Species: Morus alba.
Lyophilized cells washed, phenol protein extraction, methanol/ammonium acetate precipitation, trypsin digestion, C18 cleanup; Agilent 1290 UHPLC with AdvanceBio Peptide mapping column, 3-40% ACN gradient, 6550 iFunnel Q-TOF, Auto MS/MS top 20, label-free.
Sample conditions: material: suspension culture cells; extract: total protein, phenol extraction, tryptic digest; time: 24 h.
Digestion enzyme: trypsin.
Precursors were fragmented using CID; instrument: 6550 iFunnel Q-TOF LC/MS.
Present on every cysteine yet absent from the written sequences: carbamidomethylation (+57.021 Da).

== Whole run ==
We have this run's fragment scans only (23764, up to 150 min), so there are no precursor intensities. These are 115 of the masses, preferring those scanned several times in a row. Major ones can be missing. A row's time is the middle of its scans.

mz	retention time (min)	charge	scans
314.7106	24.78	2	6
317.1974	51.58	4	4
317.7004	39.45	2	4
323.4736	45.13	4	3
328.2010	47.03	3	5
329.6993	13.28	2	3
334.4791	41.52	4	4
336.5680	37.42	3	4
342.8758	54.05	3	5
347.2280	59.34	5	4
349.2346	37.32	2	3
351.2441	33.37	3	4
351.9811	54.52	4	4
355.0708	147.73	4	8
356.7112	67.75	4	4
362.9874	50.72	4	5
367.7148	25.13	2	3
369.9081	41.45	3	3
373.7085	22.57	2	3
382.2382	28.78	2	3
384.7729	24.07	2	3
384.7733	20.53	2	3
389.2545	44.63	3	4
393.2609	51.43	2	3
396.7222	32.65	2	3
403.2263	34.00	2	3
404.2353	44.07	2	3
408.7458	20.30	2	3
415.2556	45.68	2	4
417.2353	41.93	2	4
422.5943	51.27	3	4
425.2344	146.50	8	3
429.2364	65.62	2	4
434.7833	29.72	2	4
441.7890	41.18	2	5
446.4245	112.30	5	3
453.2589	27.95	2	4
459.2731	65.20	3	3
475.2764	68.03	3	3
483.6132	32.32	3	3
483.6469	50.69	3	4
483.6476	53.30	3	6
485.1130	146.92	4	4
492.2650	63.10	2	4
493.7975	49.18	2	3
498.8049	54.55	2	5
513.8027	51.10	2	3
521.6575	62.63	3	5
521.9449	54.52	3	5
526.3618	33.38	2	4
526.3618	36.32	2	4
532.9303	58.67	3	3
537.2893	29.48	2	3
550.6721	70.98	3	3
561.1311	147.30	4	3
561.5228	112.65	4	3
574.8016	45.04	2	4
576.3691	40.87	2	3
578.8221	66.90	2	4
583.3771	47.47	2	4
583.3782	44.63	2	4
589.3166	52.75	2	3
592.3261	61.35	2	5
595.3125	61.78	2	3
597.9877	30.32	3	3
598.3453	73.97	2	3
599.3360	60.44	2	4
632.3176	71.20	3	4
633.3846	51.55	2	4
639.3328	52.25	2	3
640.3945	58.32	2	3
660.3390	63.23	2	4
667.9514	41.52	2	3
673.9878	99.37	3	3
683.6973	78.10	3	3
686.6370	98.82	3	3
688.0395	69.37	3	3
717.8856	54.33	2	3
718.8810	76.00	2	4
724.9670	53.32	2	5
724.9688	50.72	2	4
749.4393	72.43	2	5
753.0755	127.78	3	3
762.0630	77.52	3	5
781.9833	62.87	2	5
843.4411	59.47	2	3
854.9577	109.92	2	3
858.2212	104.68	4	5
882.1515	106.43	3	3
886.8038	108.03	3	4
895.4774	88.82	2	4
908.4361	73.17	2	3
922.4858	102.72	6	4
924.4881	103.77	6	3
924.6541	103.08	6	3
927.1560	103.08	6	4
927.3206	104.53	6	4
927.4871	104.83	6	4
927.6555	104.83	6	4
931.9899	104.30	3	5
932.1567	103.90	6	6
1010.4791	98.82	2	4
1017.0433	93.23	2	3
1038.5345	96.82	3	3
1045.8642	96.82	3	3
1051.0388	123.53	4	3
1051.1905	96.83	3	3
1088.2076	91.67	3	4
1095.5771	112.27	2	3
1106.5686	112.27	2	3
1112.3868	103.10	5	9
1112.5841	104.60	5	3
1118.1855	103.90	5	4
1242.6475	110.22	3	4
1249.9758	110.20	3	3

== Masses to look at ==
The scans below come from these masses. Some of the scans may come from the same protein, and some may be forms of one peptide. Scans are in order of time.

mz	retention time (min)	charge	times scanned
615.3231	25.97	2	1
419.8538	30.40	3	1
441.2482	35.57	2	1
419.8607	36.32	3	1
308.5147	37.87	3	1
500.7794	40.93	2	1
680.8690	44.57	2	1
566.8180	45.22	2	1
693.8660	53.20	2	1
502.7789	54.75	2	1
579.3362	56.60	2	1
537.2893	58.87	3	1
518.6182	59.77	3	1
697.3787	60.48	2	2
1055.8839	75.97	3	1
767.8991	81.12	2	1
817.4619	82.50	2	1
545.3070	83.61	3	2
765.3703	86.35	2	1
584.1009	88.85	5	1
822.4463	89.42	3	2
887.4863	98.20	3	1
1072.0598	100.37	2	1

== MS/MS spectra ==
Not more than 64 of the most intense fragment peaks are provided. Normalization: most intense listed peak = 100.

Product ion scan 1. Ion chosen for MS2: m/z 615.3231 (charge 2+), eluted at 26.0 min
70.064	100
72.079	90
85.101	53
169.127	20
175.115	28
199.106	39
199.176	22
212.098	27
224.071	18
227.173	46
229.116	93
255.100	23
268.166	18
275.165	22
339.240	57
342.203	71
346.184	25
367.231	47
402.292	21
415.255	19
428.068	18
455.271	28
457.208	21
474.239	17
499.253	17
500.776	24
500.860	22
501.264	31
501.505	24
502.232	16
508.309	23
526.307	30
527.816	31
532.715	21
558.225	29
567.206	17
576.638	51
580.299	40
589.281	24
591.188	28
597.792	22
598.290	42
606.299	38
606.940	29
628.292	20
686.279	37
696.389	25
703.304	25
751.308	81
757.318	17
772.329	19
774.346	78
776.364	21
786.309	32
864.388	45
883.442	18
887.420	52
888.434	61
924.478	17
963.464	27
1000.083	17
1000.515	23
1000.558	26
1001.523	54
Match: none found
Part of the spectrum fits: VEIIANDQGNR (2+), giving 229.116 [b(2)], 342.203 [b(3)], 346.184 [y(3)], 474.239 [y(4)], 774.346 [y(7)], 1000.515 [y(9)]

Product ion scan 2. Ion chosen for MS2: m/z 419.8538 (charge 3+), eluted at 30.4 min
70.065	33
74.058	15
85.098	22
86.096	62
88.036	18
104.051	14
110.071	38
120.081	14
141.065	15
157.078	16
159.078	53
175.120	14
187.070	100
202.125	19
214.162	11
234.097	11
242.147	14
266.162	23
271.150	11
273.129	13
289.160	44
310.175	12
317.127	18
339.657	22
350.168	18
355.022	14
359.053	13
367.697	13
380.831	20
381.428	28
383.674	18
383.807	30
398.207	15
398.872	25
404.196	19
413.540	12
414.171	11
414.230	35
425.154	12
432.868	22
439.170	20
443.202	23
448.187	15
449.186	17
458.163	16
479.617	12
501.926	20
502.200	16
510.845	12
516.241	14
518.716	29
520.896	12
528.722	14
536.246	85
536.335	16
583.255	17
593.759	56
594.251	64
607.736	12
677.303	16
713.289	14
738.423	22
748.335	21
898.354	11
Match: ADWHACLDNR
Confidence in the match: 99%
Peak assignments: 86.096 [imm(L/I)], 110.071 [imm(H)], 159.078 [a(2)], 175.120 [y(1)], 187.070 [b(2)], 271.150 [y(2)-H2O], 289.160 [y(2)], 404.196 [y(3)], 414.171 [parent-NH3^3+], 439.170 [DWH internal], 443.202 [y(7)^2+], 536.246 [y(8)^2+], 593.759 [y(9)^2+], 677.303 [y(5)], 748.335 [y(6)]

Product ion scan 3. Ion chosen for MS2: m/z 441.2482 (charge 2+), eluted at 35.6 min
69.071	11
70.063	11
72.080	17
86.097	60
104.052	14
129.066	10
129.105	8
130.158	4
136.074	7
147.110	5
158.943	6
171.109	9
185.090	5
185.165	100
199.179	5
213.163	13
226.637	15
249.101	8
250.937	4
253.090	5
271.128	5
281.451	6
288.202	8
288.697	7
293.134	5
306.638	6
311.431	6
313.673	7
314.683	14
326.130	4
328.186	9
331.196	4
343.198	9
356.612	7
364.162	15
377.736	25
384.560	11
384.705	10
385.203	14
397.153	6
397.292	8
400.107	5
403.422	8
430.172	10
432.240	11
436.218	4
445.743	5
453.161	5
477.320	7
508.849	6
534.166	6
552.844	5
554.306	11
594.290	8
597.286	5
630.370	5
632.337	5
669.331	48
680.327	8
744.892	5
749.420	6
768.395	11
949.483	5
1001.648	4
Match: IVDEHLR
Confidence in the match: 85%
Peak assignments: 72.080 [imm(V)], 86.097 [imm(L/I)], 185.165 [a(2)], 213.163 [b(2)], 288.202 [y(2)], 328.186 [b(3)], 384.705 [y(6)^2+], 432.240 [parent-H2O^2+], 554.306 [y(4)], 594.290 [b(5)], 669.331 [y(5)], 768.395 [y(6)]

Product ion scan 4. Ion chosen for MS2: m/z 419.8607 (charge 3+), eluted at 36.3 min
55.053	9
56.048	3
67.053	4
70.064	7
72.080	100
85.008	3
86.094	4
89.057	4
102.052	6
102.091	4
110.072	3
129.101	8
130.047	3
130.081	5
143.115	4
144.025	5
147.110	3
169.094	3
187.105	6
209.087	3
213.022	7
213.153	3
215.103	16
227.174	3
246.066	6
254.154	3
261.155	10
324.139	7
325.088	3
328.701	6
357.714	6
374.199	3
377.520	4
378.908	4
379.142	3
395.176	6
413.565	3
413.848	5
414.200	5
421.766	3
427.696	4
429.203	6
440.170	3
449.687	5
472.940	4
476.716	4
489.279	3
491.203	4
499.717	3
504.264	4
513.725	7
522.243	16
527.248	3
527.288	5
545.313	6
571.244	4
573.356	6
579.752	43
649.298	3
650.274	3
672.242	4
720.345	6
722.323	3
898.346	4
Match: VDWHACLDNK
Confidence in the match: 99%
Peak assignments: 72.080 [imm(V)], 86.094 [imm(L/I)], 110.072 [imm(H)], 129.101 [y(1)-H2O], 147.110 [y(1)], 187.105 [a(2)], 215.103 [b(2)], 261.155 [y(2)], 429.203 [y(7)^2+], 513.725 [y(8)-NH3^2+], 522.243 [y(8)^2+], 571.244 [y(9)-NH3^2+], 579.752 [y(9)^2+], 649.298 [y(5)], 720.345 [y(6)]

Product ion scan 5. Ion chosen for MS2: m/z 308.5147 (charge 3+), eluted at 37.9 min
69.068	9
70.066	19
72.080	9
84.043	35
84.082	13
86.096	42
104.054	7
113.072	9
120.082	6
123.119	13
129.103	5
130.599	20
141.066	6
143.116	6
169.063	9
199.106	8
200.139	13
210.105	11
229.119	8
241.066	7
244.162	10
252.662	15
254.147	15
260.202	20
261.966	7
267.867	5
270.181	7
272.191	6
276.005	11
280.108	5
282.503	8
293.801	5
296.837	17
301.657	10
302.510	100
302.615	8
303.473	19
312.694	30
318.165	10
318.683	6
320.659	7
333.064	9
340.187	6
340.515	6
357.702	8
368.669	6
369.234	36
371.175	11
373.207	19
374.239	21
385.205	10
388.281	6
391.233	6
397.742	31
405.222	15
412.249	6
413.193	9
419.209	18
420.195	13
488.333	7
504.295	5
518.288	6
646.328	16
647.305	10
Match: EGIHINLK
Confidence in the match: 90%
Peak assignments: 84.043 [imm(E-H2O)], 86.096 [imm(L/I)], 129.103 [y(1)-H2O], 130.599 [y(2)^2+], 169.063 [b(2)-H2O], 210.105 [b(4)-H2O^2+], 244.162 [y(4)^2+], 302.510 [parent-H2O^3+], 312.694 [y(5)^2+], 369.234 [y(6)^2+], 374.239 [y(3)], 397.742 [y(7)^2+], 419.209 [b(4)-H2O], 646.328 [b(6)-H2O], 647.305 [b(6)-NH3]

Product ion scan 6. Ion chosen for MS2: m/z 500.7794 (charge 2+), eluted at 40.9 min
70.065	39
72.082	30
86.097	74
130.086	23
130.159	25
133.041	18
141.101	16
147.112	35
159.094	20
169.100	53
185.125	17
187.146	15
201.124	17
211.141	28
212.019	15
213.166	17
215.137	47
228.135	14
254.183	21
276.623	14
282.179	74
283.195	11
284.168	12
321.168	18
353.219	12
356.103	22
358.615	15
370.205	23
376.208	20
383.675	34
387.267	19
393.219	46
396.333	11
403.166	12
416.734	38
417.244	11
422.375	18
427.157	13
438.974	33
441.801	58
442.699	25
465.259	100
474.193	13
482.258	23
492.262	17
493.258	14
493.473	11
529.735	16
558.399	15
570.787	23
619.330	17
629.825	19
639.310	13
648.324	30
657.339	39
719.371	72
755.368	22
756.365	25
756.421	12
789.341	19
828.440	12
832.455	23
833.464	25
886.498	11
Match: APIAECLVK
Confidence in the match: 99%
Peak assignments: 70.065 [imm(P)], 72.082 [imm(V)], 86.097 [imm(L/I)], 130.086 [y(1)-NH3], 133.041 [imm(C(cam))], 141.101 [a(2)], 147.112 [y(1)], 169.100 [b(2)], 211.141 [PI internal], 254.183 [a(3)], 282.179 [b(3)], 353.219 [b(4)], 403.166 [ECL internal], 416.734 [y(7)^2+], 465.259 [y(8)^2+], 482.258 [b(5)], 492.262 [parent-NH3^2+], 719.371 [y(6)], 755.368 [b(7)], 832.455 [y(7)]

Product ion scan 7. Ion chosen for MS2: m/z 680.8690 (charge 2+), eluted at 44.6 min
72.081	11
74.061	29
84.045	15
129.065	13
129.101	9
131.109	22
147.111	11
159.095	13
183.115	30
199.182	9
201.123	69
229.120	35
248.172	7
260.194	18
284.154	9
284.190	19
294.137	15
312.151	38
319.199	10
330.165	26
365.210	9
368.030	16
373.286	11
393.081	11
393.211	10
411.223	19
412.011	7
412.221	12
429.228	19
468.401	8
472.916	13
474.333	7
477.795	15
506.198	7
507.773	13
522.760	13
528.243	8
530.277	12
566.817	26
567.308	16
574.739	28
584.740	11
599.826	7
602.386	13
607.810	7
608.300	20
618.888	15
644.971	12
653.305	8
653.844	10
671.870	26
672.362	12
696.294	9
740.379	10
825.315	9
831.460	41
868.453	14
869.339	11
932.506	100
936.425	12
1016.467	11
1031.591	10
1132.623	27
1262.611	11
Match: EVTVTNDGATILK
Confidence in the match: 99%
Peak assignments: 72.081 [imm(V)], 74.061 [imm(T)], 84.045 [imm(E-H2O)], 129.065 [GA internal], 147.111 [y(1)], 201.123 [a(2)], 229.120 [b(2)], 260.194 [y(2)], 312.151 [b(3)-H2O], 330.165 [b(3)], 373.286 [y(3)], 411.223 [b(4)-H2O], 429.228 [b(4)], 474.333 [y(4)], 507.773 [y(10)-NH3^2+], 530.277 [b(5)], 566.817 [y(11)^2+], 602.386 [y(6)], 671.870 [parent-H2O^2+], 672.362 [parent-NH3^2+], 831.460 [y(8)], 932.506 [y(9)], 1031.591 [y(10)], 1132.623 [y(11)]

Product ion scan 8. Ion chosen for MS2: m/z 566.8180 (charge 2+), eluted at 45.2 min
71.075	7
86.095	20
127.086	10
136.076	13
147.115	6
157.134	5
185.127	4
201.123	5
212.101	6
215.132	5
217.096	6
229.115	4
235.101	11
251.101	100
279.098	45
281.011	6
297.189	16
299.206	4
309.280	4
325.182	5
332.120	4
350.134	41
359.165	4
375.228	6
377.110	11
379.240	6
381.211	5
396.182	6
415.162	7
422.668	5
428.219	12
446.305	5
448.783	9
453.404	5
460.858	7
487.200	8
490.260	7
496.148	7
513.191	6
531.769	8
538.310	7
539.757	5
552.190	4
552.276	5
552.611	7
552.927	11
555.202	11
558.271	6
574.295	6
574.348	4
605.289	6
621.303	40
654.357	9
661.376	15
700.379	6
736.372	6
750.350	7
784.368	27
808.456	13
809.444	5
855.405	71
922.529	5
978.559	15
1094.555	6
Match: GPGLFSEIGKK
Confidence in the match: 90%
Peak assignments: 86.095 [imm(L/I)], 127.086 [a(2)], 147.115 [y(1)], 212.101 [b(3)], 297.189 [a(4)], 325.182 [b(4)], 538.310 [y(10)^2+], 574.348 [y(5)], 661.376 [y(6)], 808.456 [y(7)], 978.559 [y(9)]

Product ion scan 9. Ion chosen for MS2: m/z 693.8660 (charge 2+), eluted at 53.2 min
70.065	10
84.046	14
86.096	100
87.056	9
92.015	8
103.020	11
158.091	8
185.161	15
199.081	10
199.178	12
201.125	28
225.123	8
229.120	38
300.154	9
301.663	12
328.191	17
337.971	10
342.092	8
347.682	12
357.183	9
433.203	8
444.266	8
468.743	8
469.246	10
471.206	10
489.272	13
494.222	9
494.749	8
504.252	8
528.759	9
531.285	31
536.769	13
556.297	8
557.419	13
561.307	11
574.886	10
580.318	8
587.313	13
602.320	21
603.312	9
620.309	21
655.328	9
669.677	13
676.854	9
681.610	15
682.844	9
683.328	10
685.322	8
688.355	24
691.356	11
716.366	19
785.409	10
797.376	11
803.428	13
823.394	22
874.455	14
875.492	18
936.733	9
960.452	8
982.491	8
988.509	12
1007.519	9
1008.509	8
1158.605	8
Match: VEVANAAIESLDR
Confidence in the match: 99%
Peak assignments: 86.096 [imm(L/I)], 87.056 [imm(N)], 158.091 [y(1)-NH3], 201.125 [a(2)], 229.120 [b(2)], 300.154 [EVA internal], 328.191 [b(3)], 494.749 [y(9)^2+], 655.328 [b(7)], 785.409 [y(7)-H2O], 803.428 [y(7)], 874.455 [y(8)], 988.509 [y(9)], 1158.605 [y(11)]

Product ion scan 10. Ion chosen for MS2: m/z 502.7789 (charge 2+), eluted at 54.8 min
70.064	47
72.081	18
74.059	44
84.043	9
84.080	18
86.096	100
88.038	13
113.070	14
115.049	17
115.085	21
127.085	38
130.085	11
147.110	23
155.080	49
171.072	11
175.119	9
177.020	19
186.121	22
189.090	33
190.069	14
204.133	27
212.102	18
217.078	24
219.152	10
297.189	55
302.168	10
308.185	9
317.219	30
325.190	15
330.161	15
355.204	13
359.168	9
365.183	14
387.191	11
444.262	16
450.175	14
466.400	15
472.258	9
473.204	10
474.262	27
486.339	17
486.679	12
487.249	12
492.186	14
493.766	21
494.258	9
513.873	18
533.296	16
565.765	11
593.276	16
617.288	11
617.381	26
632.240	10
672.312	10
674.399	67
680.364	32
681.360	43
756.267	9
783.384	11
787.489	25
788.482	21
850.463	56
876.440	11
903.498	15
Compared with scan 8, the neutral mass is about 128.08 Da lighter. Shared peaks include scan 8's b(3), b(4) and y(1). Moved by the same mass, divided by the ion's charge: scan 8's y(6) to 533.296 (y(5) here), y(7) to 680.364 (y(6) here), y(9) to 850.463 (y(8) here), y(10)^2+ to 474.262 (y(9)^2+ here).
Match: GPGLFSEIGK
Confidence in the match: 90%
Peak assignments: 70.064 [imm(P)], 84.080 [imm(K-NH3)], 86.096 [imm(L/I)], 127.085 [a(2)], 130.085 [y(1)-NH3], 147.110 [y(1)], 155.080 [b(2)], 204.133 [y(2)], 212.102 [b(3)], 297.189 [a(4)], 317.219 [y(3)], 325.190 [b(4)], 444.262 [a(5)], 472.258 [b(5)], 474.262 [y(9)^2+], 493.766 [parent-H2O^2+], 494.258 [parent-NH3^2+], 533.296 [y(5)], 680.364 [y(6)], 850.463 [y(8)]
Likely interfering peptide: TDIGMVVIR (2+), giving 175.119 [y(1)], 486.339 [y(4)], 617.381 [y(5)], 674.399 [y(6)], 787.489 [y(7)]

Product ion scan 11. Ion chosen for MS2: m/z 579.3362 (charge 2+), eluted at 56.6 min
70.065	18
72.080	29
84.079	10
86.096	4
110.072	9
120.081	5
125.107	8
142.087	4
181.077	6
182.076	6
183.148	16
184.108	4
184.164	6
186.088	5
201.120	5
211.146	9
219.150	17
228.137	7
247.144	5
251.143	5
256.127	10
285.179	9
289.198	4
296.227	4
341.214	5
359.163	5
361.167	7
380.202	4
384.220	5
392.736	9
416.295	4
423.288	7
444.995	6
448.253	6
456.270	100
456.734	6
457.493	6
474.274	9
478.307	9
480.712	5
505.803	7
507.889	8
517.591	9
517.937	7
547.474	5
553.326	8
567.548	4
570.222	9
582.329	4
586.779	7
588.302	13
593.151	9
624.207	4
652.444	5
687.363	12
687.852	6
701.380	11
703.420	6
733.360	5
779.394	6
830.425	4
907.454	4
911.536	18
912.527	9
Match: FVPIINPTTR
Confidence in the match: 95%
Peak assignments: 70.065 [imm(P)], 72.080 [imm(V)], 86.096 [imm(L/I)], 120.081 [imm(F)], 183.148 [PI-CO internal], 211.146 [PI internal], 219.150 [a(2)], 228.137 [IN internal], 247.144 [b(2)], 456.270 [y(8)^2+], 474.274 [y(4)], 505.803 [y(9)^2+], 588.302 [y(5)], 701.380 [y(6)], 911.536 [y(8)]

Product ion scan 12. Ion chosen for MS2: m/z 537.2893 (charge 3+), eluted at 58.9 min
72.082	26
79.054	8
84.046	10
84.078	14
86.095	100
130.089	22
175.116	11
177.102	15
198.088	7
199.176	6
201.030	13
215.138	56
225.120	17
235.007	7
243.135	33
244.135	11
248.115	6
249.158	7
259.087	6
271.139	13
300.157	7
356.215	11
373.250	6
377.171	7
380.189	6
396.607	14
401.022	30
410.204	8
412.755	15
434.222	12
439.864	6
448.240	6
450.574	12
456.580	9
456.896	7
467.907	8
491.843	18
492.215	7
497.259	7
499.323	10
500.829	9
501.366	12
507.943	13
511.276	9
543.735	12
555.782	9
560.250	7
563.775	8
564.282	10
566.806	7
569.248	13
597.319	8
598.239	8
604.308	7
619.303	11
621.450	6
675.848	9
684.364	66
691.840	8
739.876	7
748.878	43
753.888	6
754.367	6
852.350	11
Match: LELQELHSALEEAK
Confidence in the match: 40%
Peak assignments: 84.046 [imm(E-H2O)], 86.095 [imm(L/I)], 215.138 [a(2)], 225.120 [b(2)-H2O], 243.135 [b(2)], 356.215 [b(3)], 434.222 [y(8)-NH3^2+], 456.580 [y(12)^3+], 511.276 [b(9)^2+], 619.303 [y(11)-NH3^2+], 675.848 [y(12)-NH3^2+], 684.364 [y(12)^2+], 739.876 [y(13)-H2O^2+], 748.878 [y(13)^2+]

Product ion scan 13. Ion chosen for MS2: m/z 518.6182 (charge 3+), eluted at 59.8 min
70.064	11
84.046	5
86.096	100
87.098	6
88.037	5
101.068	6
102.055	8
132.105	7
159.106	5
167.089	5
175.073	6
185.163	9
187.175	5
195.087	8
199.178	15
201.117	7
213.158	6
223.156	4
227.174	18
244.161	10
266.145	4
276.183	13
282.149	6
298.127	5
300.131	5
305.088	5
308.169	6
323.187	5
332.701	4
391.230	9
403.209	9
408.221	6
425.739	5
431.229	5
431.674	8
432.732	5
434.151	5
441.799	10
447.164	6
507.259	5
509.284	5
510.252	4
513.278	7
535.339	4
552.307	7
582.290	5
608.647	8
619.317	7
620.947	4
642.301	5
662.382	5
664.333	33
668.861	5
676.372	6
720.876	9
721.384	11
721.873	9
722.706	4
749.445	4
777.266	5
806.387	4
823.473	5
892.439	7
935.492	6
Match: LLGHLQSEGLDFPK
Confidence in the match: 99%
Peak assignments: 70.064 [imm(P)], 86.096 [imm(L/I)], 87.098 [imm(L/I) 13C], 102.055 [imm(E)], 195.087 [GH internal], 199.178 [a(2)], 227.174 [b(2)], 244.161 [y(2)], 308.169 [LGH internal], 323.187 [b(6)-NH3^2+], 391.230 [y(3)], 403.209 [y(7)^2+], 431.229 [b(8)-NH3^2+], 664.333 [y(12)^2+], 676.372 [y(6)], 720.876 [y(13)^2+], 721.384 [y(13)^2+ 13C], 892.439 [y(8)], 935.492 [b(9)]

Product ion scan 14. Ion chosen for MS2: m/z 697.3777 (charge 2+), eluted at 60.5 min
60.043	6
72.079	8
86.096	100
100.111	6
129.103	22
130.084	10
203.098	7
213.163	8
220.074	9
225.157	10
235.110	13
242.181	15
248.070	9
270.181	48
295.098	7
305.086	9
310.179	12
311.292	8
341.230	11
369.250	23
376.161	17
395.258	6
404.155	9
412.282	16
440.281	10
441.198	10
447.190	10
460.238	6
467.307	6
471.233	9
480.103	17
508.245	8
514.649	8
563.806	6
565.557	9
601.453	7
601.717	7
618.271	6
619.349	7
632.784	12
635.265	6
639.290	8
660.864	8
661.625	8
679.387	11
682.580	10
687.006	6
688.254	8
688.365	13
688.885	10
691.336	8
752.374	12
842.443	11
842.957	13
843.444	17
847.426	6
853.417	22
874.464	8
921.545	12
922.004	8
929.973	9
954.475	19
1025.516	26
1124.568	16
Match: GVIVATTLEEAYK
Confidence in the match: 90%
Peak assignments: 72.079 [imm(V)], 86.096 [imm(L/I)], 129.103 [a(2)], 130.084 [y(1)-NH3], 270.181 [b(3)], 310.179 [y(2)], 369.250 [b(4)], 440.281 [b(5)], 619.349 [y(11)^2+], 639.290 [y(5)], 688.365 [parent-H2O^2+], 752.374 [y(6)], 853.417 [y(7)], 954.475 [y(8)], 1025.516 [y(9)], 1124.568 [y(10)]

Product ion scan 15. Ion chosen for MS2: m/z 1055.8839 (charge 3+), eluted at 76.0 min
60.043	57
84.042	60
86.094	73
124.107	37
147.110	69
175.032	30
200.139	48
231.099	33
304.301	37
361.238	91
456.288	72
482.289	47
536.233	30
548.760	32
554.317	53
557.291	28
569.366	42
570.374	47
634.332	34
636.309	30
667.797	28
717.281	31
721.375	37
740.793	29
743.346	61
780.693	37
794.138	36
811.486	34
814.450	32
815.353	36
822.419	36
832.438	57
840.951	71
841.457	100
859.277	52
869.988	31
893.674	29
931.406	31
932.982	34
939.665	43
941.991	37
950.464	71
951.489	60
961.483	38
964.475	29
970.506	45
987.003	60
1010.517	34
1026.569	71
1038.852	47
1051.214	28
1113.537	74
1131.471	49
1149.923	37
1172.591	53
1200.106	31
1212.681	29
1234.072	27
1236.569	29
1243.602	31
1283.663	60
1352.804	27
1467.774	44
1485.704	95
Match: KVEVLLEQSVNLDNVSDGIYQTSSGETIK
Confidence in the match: 99%
Peak assignments: 86.094 [imm(L/I)], 147.110 [y(1)], 361.238 [y(3)], 456.288 [b(4)], 548.760 [y(10)-NH3^2+], 554.317 [b(10)-H2O^2+], 569.366 [b(5)], 634.332 [y(6)], 721.375 [y(7)], 743.346 [y(14)^2+], 811.486 [b(7)], 822.419 [y(8)], 832.438 [b(15)-NH3^2+], 840.951 [b(15)^2+], 841.457 [b(15)^2+ 13C], 932.982 [b(17)-H2O^2+], 941.991 [b(17)^2+], 950.464 [y(9)], 961.483 [b(18)-H2O^2+], 970.506 [b(18)^2+], 1026.569 [b(9)], 1113.537 [y(10)], 1172.591 [b(21)^2+], 1234.072 [y(23)-NH3^2+], 1283.663 [y(12)], 1352.804 [b(12)], 1485.704 [y(14)]

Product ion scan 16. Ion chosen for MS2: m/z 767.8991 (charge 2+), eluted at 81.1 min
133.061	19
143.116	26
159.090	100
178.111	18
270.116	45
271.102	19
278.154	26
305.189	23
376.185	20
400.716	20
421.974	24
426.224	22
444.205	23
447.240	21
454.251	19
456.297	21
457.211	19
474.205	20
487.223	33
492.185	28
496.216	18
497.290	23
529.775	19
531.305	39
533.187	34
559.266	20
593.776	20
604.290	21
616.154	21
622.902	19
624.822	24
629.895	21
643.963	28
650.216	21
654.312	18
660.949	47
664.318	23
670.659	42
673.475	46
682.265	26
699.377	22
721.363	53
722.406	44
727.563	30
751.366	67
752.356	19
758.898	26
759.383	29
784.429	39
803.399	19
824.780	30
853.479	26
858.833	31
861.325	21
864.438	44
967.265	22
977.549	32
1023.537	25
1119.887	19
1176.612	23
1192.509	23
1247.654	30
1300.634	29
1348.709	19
Match: WTAQALLSSADLMK
Confidence in the match: 99%
Peak assignments: 159.090 [imm(W)], 278.154 [y(2)], 376.185 [y(7)^2+], 487.223 [b(4)], 654.312 [b(6)-NH3], 664.318 [y(6)], 751.366 [y(7)], 758.898 [parent-H2O^2+], 759.383 [parent-NH3^2+], 784.429 [b(7)], 864.438 [y(8)], 977.549 [y(9)], 1176.612 [y(11)], 1247.654 [y(12)], 1348.709 [y(13)]

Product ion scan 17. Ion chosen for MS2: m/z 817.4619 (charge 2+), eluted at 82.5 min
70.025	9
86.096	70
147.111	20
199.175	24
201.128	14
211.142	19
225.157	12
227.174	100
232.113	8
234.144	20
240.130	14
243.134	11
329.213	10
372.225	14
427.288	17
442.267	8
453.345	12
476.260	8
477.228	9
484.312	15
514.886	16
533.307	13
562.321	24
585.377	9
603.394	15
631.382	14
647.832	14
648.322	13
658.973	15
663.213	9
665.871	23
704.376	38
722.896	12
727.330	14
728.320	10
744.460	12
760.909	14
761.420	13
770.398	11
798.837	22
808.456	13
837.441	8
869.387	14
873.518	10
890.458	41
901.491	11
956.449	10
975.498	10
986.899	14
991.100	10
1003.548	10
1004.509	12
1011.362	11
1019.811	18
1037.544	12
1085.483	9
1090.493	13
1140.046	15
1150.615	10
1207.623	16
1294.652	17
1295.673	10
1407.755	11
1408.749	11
Match: LLLSGFLEAQSLQSK
Confidence in the match: 99%
Peak assignments: 86.096 [imm(L/I)], 147.111 [y(1)], 227.174 [b(2)], 234.144 [y(2)], 243.134 [LE internal], 427.288 [b(4)], 484.312 [b(5)], 562.321 [y(5)], 631.382 [b(6)], 647.832 [y(12)^2+], 704.376 [y(13)^2+], 744.460 [b(7)], 760.909 [y(14)^2+], 761.420 [y(7)], 808.456 [parent-H2O^2+], 873.518 [b(8)], 890.458 [y(8)], 1003.548 [y(9)], 1150.615 [y(10)], 1207.623 [y(11)], 1294.652 [y(12)], 1407.755 [y(13)], 1408.749 [y(13) 13C]

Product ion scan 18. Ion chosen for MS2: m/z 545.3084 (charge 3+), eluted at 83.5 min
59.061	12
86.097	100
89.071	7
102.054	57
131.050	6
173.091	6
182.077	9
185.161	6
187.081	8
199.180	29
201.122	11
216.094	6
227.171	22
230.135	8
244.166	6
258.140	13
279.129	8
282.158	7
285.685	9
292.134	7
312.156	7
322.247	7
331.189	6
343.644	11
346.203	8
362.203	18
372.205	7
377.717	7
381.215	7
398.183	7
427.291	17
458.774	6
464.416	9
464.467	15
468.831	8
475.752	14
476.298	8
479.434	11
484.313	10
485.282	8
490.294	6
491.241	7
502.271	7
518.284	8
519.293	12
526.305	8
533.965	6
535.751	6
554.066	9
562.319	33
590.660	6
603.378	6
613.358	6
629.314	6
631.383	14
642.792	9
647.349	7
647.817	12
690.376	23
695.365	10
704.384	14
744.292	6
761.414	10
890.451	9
The same neutral mass as scan 17, in a different charge state. Shared peaks include scan 17's b(2), b(4), b(5), b(6), y(5), y(7), y(8) and y(13)^2+.
Match: LLLSGFLEAQSLQSK
Confidence in the match: 99%
Peak assignments: 86.097 [imm(L/I)], 102.054 [imm(E)], 173.091 [y(3)-NH3^2+], 199.180 [a(2)], 201.122 [LS internal], 227.171 [b(2)], 322.247 [b(3)-H2O], 362.203 [y(3)], 372.205 [y(7)-H2O^2+], 381.215 [y(7)^2+], 427.291 [b(4)], 484.313 [b(5)], 502.271 [y(9)^2+], 562.319 [y(5)], 631.383 [b(6)], 690.376 [y(6)], 695.365 [y(13)-H2O^2+], 704.384 [y(13)^2+], 761.414 [y(7)], 890.451 [y(8)]

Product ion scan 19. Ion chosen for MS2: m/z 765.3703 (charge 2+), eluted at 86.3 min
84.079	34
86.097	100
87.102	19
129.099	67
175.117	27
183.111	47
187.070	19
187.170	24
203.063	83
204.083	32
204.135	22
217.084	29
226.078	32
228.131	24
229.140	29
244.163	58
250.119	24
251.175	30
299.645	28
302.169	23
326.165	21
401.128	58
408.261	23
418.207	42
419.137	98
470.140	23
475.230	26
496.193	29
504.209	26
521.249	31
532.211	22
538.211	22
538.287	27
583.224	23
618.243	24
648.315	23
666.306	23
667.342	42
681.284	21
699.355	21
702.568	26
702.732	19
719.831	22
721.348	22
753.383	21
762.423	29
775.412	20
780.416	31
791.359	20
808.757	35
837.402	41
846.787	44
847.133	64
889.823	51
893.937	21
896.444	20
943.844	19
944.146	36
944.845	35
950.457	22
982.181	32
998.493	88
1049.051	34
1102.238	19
Match: SDDTISMIESYLR
Confidence in the match: 90%
Peak assignments: 86.097 [imm(L/I)], 175.117 [y(1)], 203.063 [b(2)], 302.169 [TIS internal], 401.128 [b(4)-H2O], 419.137 [b(4)], 532.211 [b(5)], 538.287 [y(4)], 667.342 [y(5)], 762.423 [y(6)-H2O], 780.416 [y(6)], 998.493 [y(8)]

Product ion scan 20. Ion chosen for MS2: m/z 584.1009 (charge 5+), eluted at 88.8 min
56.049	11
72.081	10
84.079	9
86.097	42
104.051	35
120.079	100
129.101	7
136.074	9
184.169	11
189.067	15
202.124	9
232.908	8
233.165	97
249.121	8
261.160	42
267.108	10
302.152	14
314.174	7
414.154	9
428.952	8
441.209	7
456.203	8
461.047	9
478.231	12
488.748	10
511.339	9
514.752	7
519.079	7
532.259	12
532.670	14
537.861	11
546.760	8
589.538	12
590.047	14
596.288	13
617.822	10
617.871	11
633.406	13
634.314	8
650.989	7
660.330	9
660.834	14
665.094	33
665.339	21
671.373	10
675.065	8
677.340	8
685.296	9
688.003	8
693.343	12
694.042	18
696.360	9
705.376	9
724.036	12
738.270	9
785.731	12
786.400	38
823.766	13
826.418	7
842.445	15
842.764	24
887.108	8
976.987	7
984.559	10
Match: FIMGLFEKPLADYSLVHELGSQEHR
Confidence in the match: 90%
Peak assignments: 72.081 [imm(V)], 86.097 [imm(L/I)], 104.051 [imm(M)], 120.079 [imm(F)], 136.074 [imm(Y)], 233.165 [a(2)], 261.160 [b(2)], 267.108 [HE internal], 302.152 [IMG internal], 478.231 [y(8)^2+], 546.760 [y(9)^2+], 596.288 [y(10)^2+], 650.989 [y(17)^3+], 696.360 [y(12)^2+], 785.731 [y(20)^3+], 826.418 [y(7)], 842.445 [y(22)^3+]

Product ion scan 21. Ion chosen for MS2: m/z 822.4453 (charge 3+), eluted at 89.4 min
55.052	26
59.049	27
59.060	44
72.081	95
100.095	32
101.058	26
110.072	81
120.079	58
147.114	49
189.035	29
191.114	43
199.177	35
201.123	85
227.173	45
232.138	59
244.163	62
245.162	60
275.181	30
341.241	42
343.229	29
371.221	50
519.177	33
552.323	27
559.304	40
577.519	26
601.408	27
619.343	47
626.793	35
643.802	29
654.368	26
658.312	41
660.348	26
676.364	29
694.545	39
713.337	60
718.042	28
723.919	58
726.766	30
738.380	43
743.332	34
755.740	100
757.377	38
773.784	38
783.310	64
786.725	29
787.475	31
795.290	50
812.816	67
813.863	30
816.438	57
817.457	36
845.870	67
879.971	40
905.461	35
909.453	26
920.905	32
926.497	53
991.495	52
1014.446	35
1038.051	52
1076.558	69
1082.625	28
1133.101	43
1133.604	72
Match: SILGLSHGFLLGHLQSEGLDFPK
Confidence in the match: 65%
Peak assignments: 110.072 [imm(H)], 120.079 [imm(F)], 147.114 [y(1)], 201.123 [b(2)], 244.163 [y(2)], 619.343 [y(5)], 676.364 [y(6)], 718.042 [y(20)^3+], 755.740 [y(21)^3+], 816.438 [parent-H2O^3+], 991.495 [y(18)^2+], 1038.051 [b(20)^2+], 1076.558 [y(20)^2+], 1133.101 [y(21)^2+], 1133.604 [y(21)^2+ 13C]

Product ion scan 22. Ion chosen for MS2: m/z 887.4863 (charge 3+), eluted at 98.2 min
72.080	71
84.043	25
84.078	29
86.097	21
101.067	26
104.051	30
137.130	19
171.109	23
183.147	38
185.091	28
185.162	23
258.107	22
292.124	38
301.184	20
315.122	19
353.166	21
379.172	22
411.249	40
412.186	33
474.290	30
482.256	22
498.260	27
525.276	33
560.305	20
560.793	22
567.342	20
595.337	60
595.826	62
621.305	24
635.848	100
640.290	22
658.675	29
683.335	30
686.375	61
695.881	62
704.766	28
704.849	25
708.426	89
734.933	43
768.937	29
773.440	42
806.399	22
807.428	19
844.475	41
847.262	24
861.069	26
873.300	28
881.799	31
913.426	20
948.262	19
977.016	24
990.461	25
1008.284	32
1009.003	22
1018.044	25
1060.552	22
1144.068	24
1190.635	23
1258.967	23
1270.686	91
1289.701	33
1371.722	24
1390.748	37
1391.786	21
Match: SPSPLLLPAQDAVTPLSEADAIDLVK
Confidence in the match: 90%
Peak assignments: 72.080 [imm(V)], 84.043 [imm(E-H2O)], 86.097 [imm(L/I)], 185.091 [b(2)], 258.107 [ADA internal], 474.290 [y(4)], 482.256 [b(5)], 595.337 [b(6)], 635.848 [y(12)^2+], 686.375 [y(13)^2+], 708.426 [b(7)], 773.440 [y(7)], 844.475 [y(8)], 881.799 [parent-NH3^3+], 977.016 [y(19)^2+], 1060.552 [y(10)], 1190.635 [b(12)], 1270.686 [y(12)], 1289.701 [b(13)], 1371.722 [y(13)], 1390.748 [b(14)]

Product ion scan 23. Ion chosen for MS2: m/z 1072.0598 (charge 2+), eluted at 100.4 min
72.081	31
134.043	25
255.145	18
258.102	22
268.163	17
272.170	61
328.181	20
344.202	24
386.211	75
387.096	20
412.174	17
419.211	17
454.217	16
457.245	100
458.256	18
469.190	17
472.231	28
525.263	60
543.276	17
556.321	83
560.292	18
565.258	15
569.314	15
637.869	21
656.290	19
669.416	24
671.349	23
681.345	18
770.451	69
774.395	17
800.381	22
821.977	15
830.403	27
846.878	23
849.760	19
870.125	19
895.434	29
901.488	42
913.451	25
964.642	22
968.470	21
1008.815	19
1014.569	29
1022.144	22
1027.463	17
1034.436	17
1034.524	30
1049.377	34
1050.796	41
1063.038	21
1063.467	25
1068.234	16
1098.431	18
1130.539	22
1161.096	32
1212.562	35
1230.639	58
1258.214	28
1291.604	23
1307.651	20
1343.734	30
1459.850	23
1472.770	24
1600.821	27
Match: AGELTAQELDTLMTIVANPR
Confidence in the match: 99%
Peak assignments: 72.081 [imm(V)], 255.145 [y(2)-NH3], 272.170 [y(2)], 386.211 [y(3)], 457.245 [y(4)], 525.263 [b(6)-H2O], 543.276 [b(6)], 556.321 [y(5)], 669.416 [y(6)], 671.349 [b(7)], 770.451 [y(7)], 800.381 [b(8)], 895.434 [b(9)-H2O], 901.488 [y(8)], 913.451 [b(9)], 1014.569 [y(9)], 1063.038 [parent-H2O^2+], 1230.639 [y(11)], 1343.734 [y(12)], 1472.770 [y(13)], 1600.821 [y(14)]

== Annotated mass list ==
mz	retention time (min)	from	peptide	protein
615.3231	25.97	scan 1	unknown	-
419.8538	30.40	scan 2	ADWHACLDNR	a variant or close relative of Aconitate hydratase (W9RLC6)
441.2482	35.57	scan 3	IVDEHLR	Apoptosis-inducing factor-A-like protein (W9QTD4)
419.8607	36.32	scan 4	VDWHACLDNK	Aconitate hydratase (W9RLC6)
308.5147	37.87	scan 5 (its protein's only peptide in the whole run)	EGIHINLK	Carboxypeptidase (W9SAG0) (rests on one peptide)
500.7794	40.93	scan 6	APIAECLVK	NADP-dependent glyceraldehyde-3-phosphate dehydrogenase (W9R5Q7)
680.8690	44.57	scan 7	EVTVTNDGATILK	CCT-beta (W9S424)
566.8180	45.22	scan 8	GPGLFSEIGKK	Mitochondrial outer membrane protein porin 2 (W9RIY9)
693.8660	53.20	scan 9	VEVANAAIESLDR	Dynamin-related protein 5A (W9RMA5)
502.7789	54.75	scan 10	GPGLFSEIGK	Mitochondrial outer membrane protein porin 2 (W9RIY9)
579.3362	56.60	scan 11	FVPIINPTTR	NADP-dependent glyceraldehyde-3-phosphate dehydrogenase (W9R5Q7)
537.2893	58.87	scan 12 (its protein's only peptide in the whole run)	LELQELHSALEEAK (only a guess)	Nudix hydrolase 3 (W9RW18), if the peptide is right (rests on one peptide)
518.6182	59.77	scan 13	LLGHLQSEGLDFPK	Acetohydroxy-acid reductoisomerase (W9R9X3)
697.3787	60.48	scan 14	GVIVATTLEEAYK	phosphoribosylamine--glycine ligase (W9R8C0)
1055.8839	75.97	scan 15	KVEVLLEQSVNLDNVSDGIYQTSSGETIK	Apoptosis-inducing factor-A-like protein (W9QTD4)
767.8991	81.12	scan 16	WTAQALLSSADLMK	Eukaryotic translation initiation factor 3 subunit D (W9SMB7)
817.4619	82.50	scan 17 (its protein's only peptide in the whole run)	LLLSGFLEAQSLQSK	Anamorsin homolog (W9SI96) (rests on one peptide)
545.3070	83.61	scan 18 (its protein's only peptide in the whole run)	LLLSGFLEAQSLQSK	Anamorsin homolog (W9SI96) (rests on one peptide)
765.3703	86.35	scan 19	SDDTISMIESYLR	a variant or close relative of Aconitate hydratase (W9RLC6)
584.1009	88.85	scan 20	FIMGLFEKPLADYSLVHELGSQEHR	Lysosomal beta glucosidase (W9QEK7)
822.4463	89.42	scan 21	SILGLSHGFLLGHLQSEGLDFPK (uncertain)	Acetohydroxy-acid reductoisomerase (W9R9X3), if the peptide is right
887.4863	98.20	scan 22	SPSPLLLPAQDAVTPLSEADAIDLVK	Proteasome subunit beta (W9QSD8)
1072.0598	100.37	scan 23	AGELTAQELDTLMTIVANPR	40S ribosomal protein S18 (W9QUI9)

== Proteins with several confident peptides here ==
- Scans 2, 4 and 19: 3 peptides of Aconitate hydratase (L484_001993, W9RLC6, Morus notabilis) or of its close relatives.
- Scans 3 and 15: 2 peptides of Apoptosis-inducing factor-A-like protein (L484_012596, W9QTD4, Morus notabilis). These scans cover residues 188-216 and 249-255 of its 317 residues.
- Scans 6 and 11: 2 peptides of NADP-dependent glyceraldehyde-3-phosphate dehydrogenase (L484_014472, W9R5Q7, Morus notabilis). These scans cover residues 32-41 and 93-101 of its 496 residues.
- Scans 8 and 10: 2 peptides of Mitochondrial outer membrane protein porin 2 (L484_009397, W9RIY9, Morus notabilis). These scans cover residues 4-14 of its 276 residues.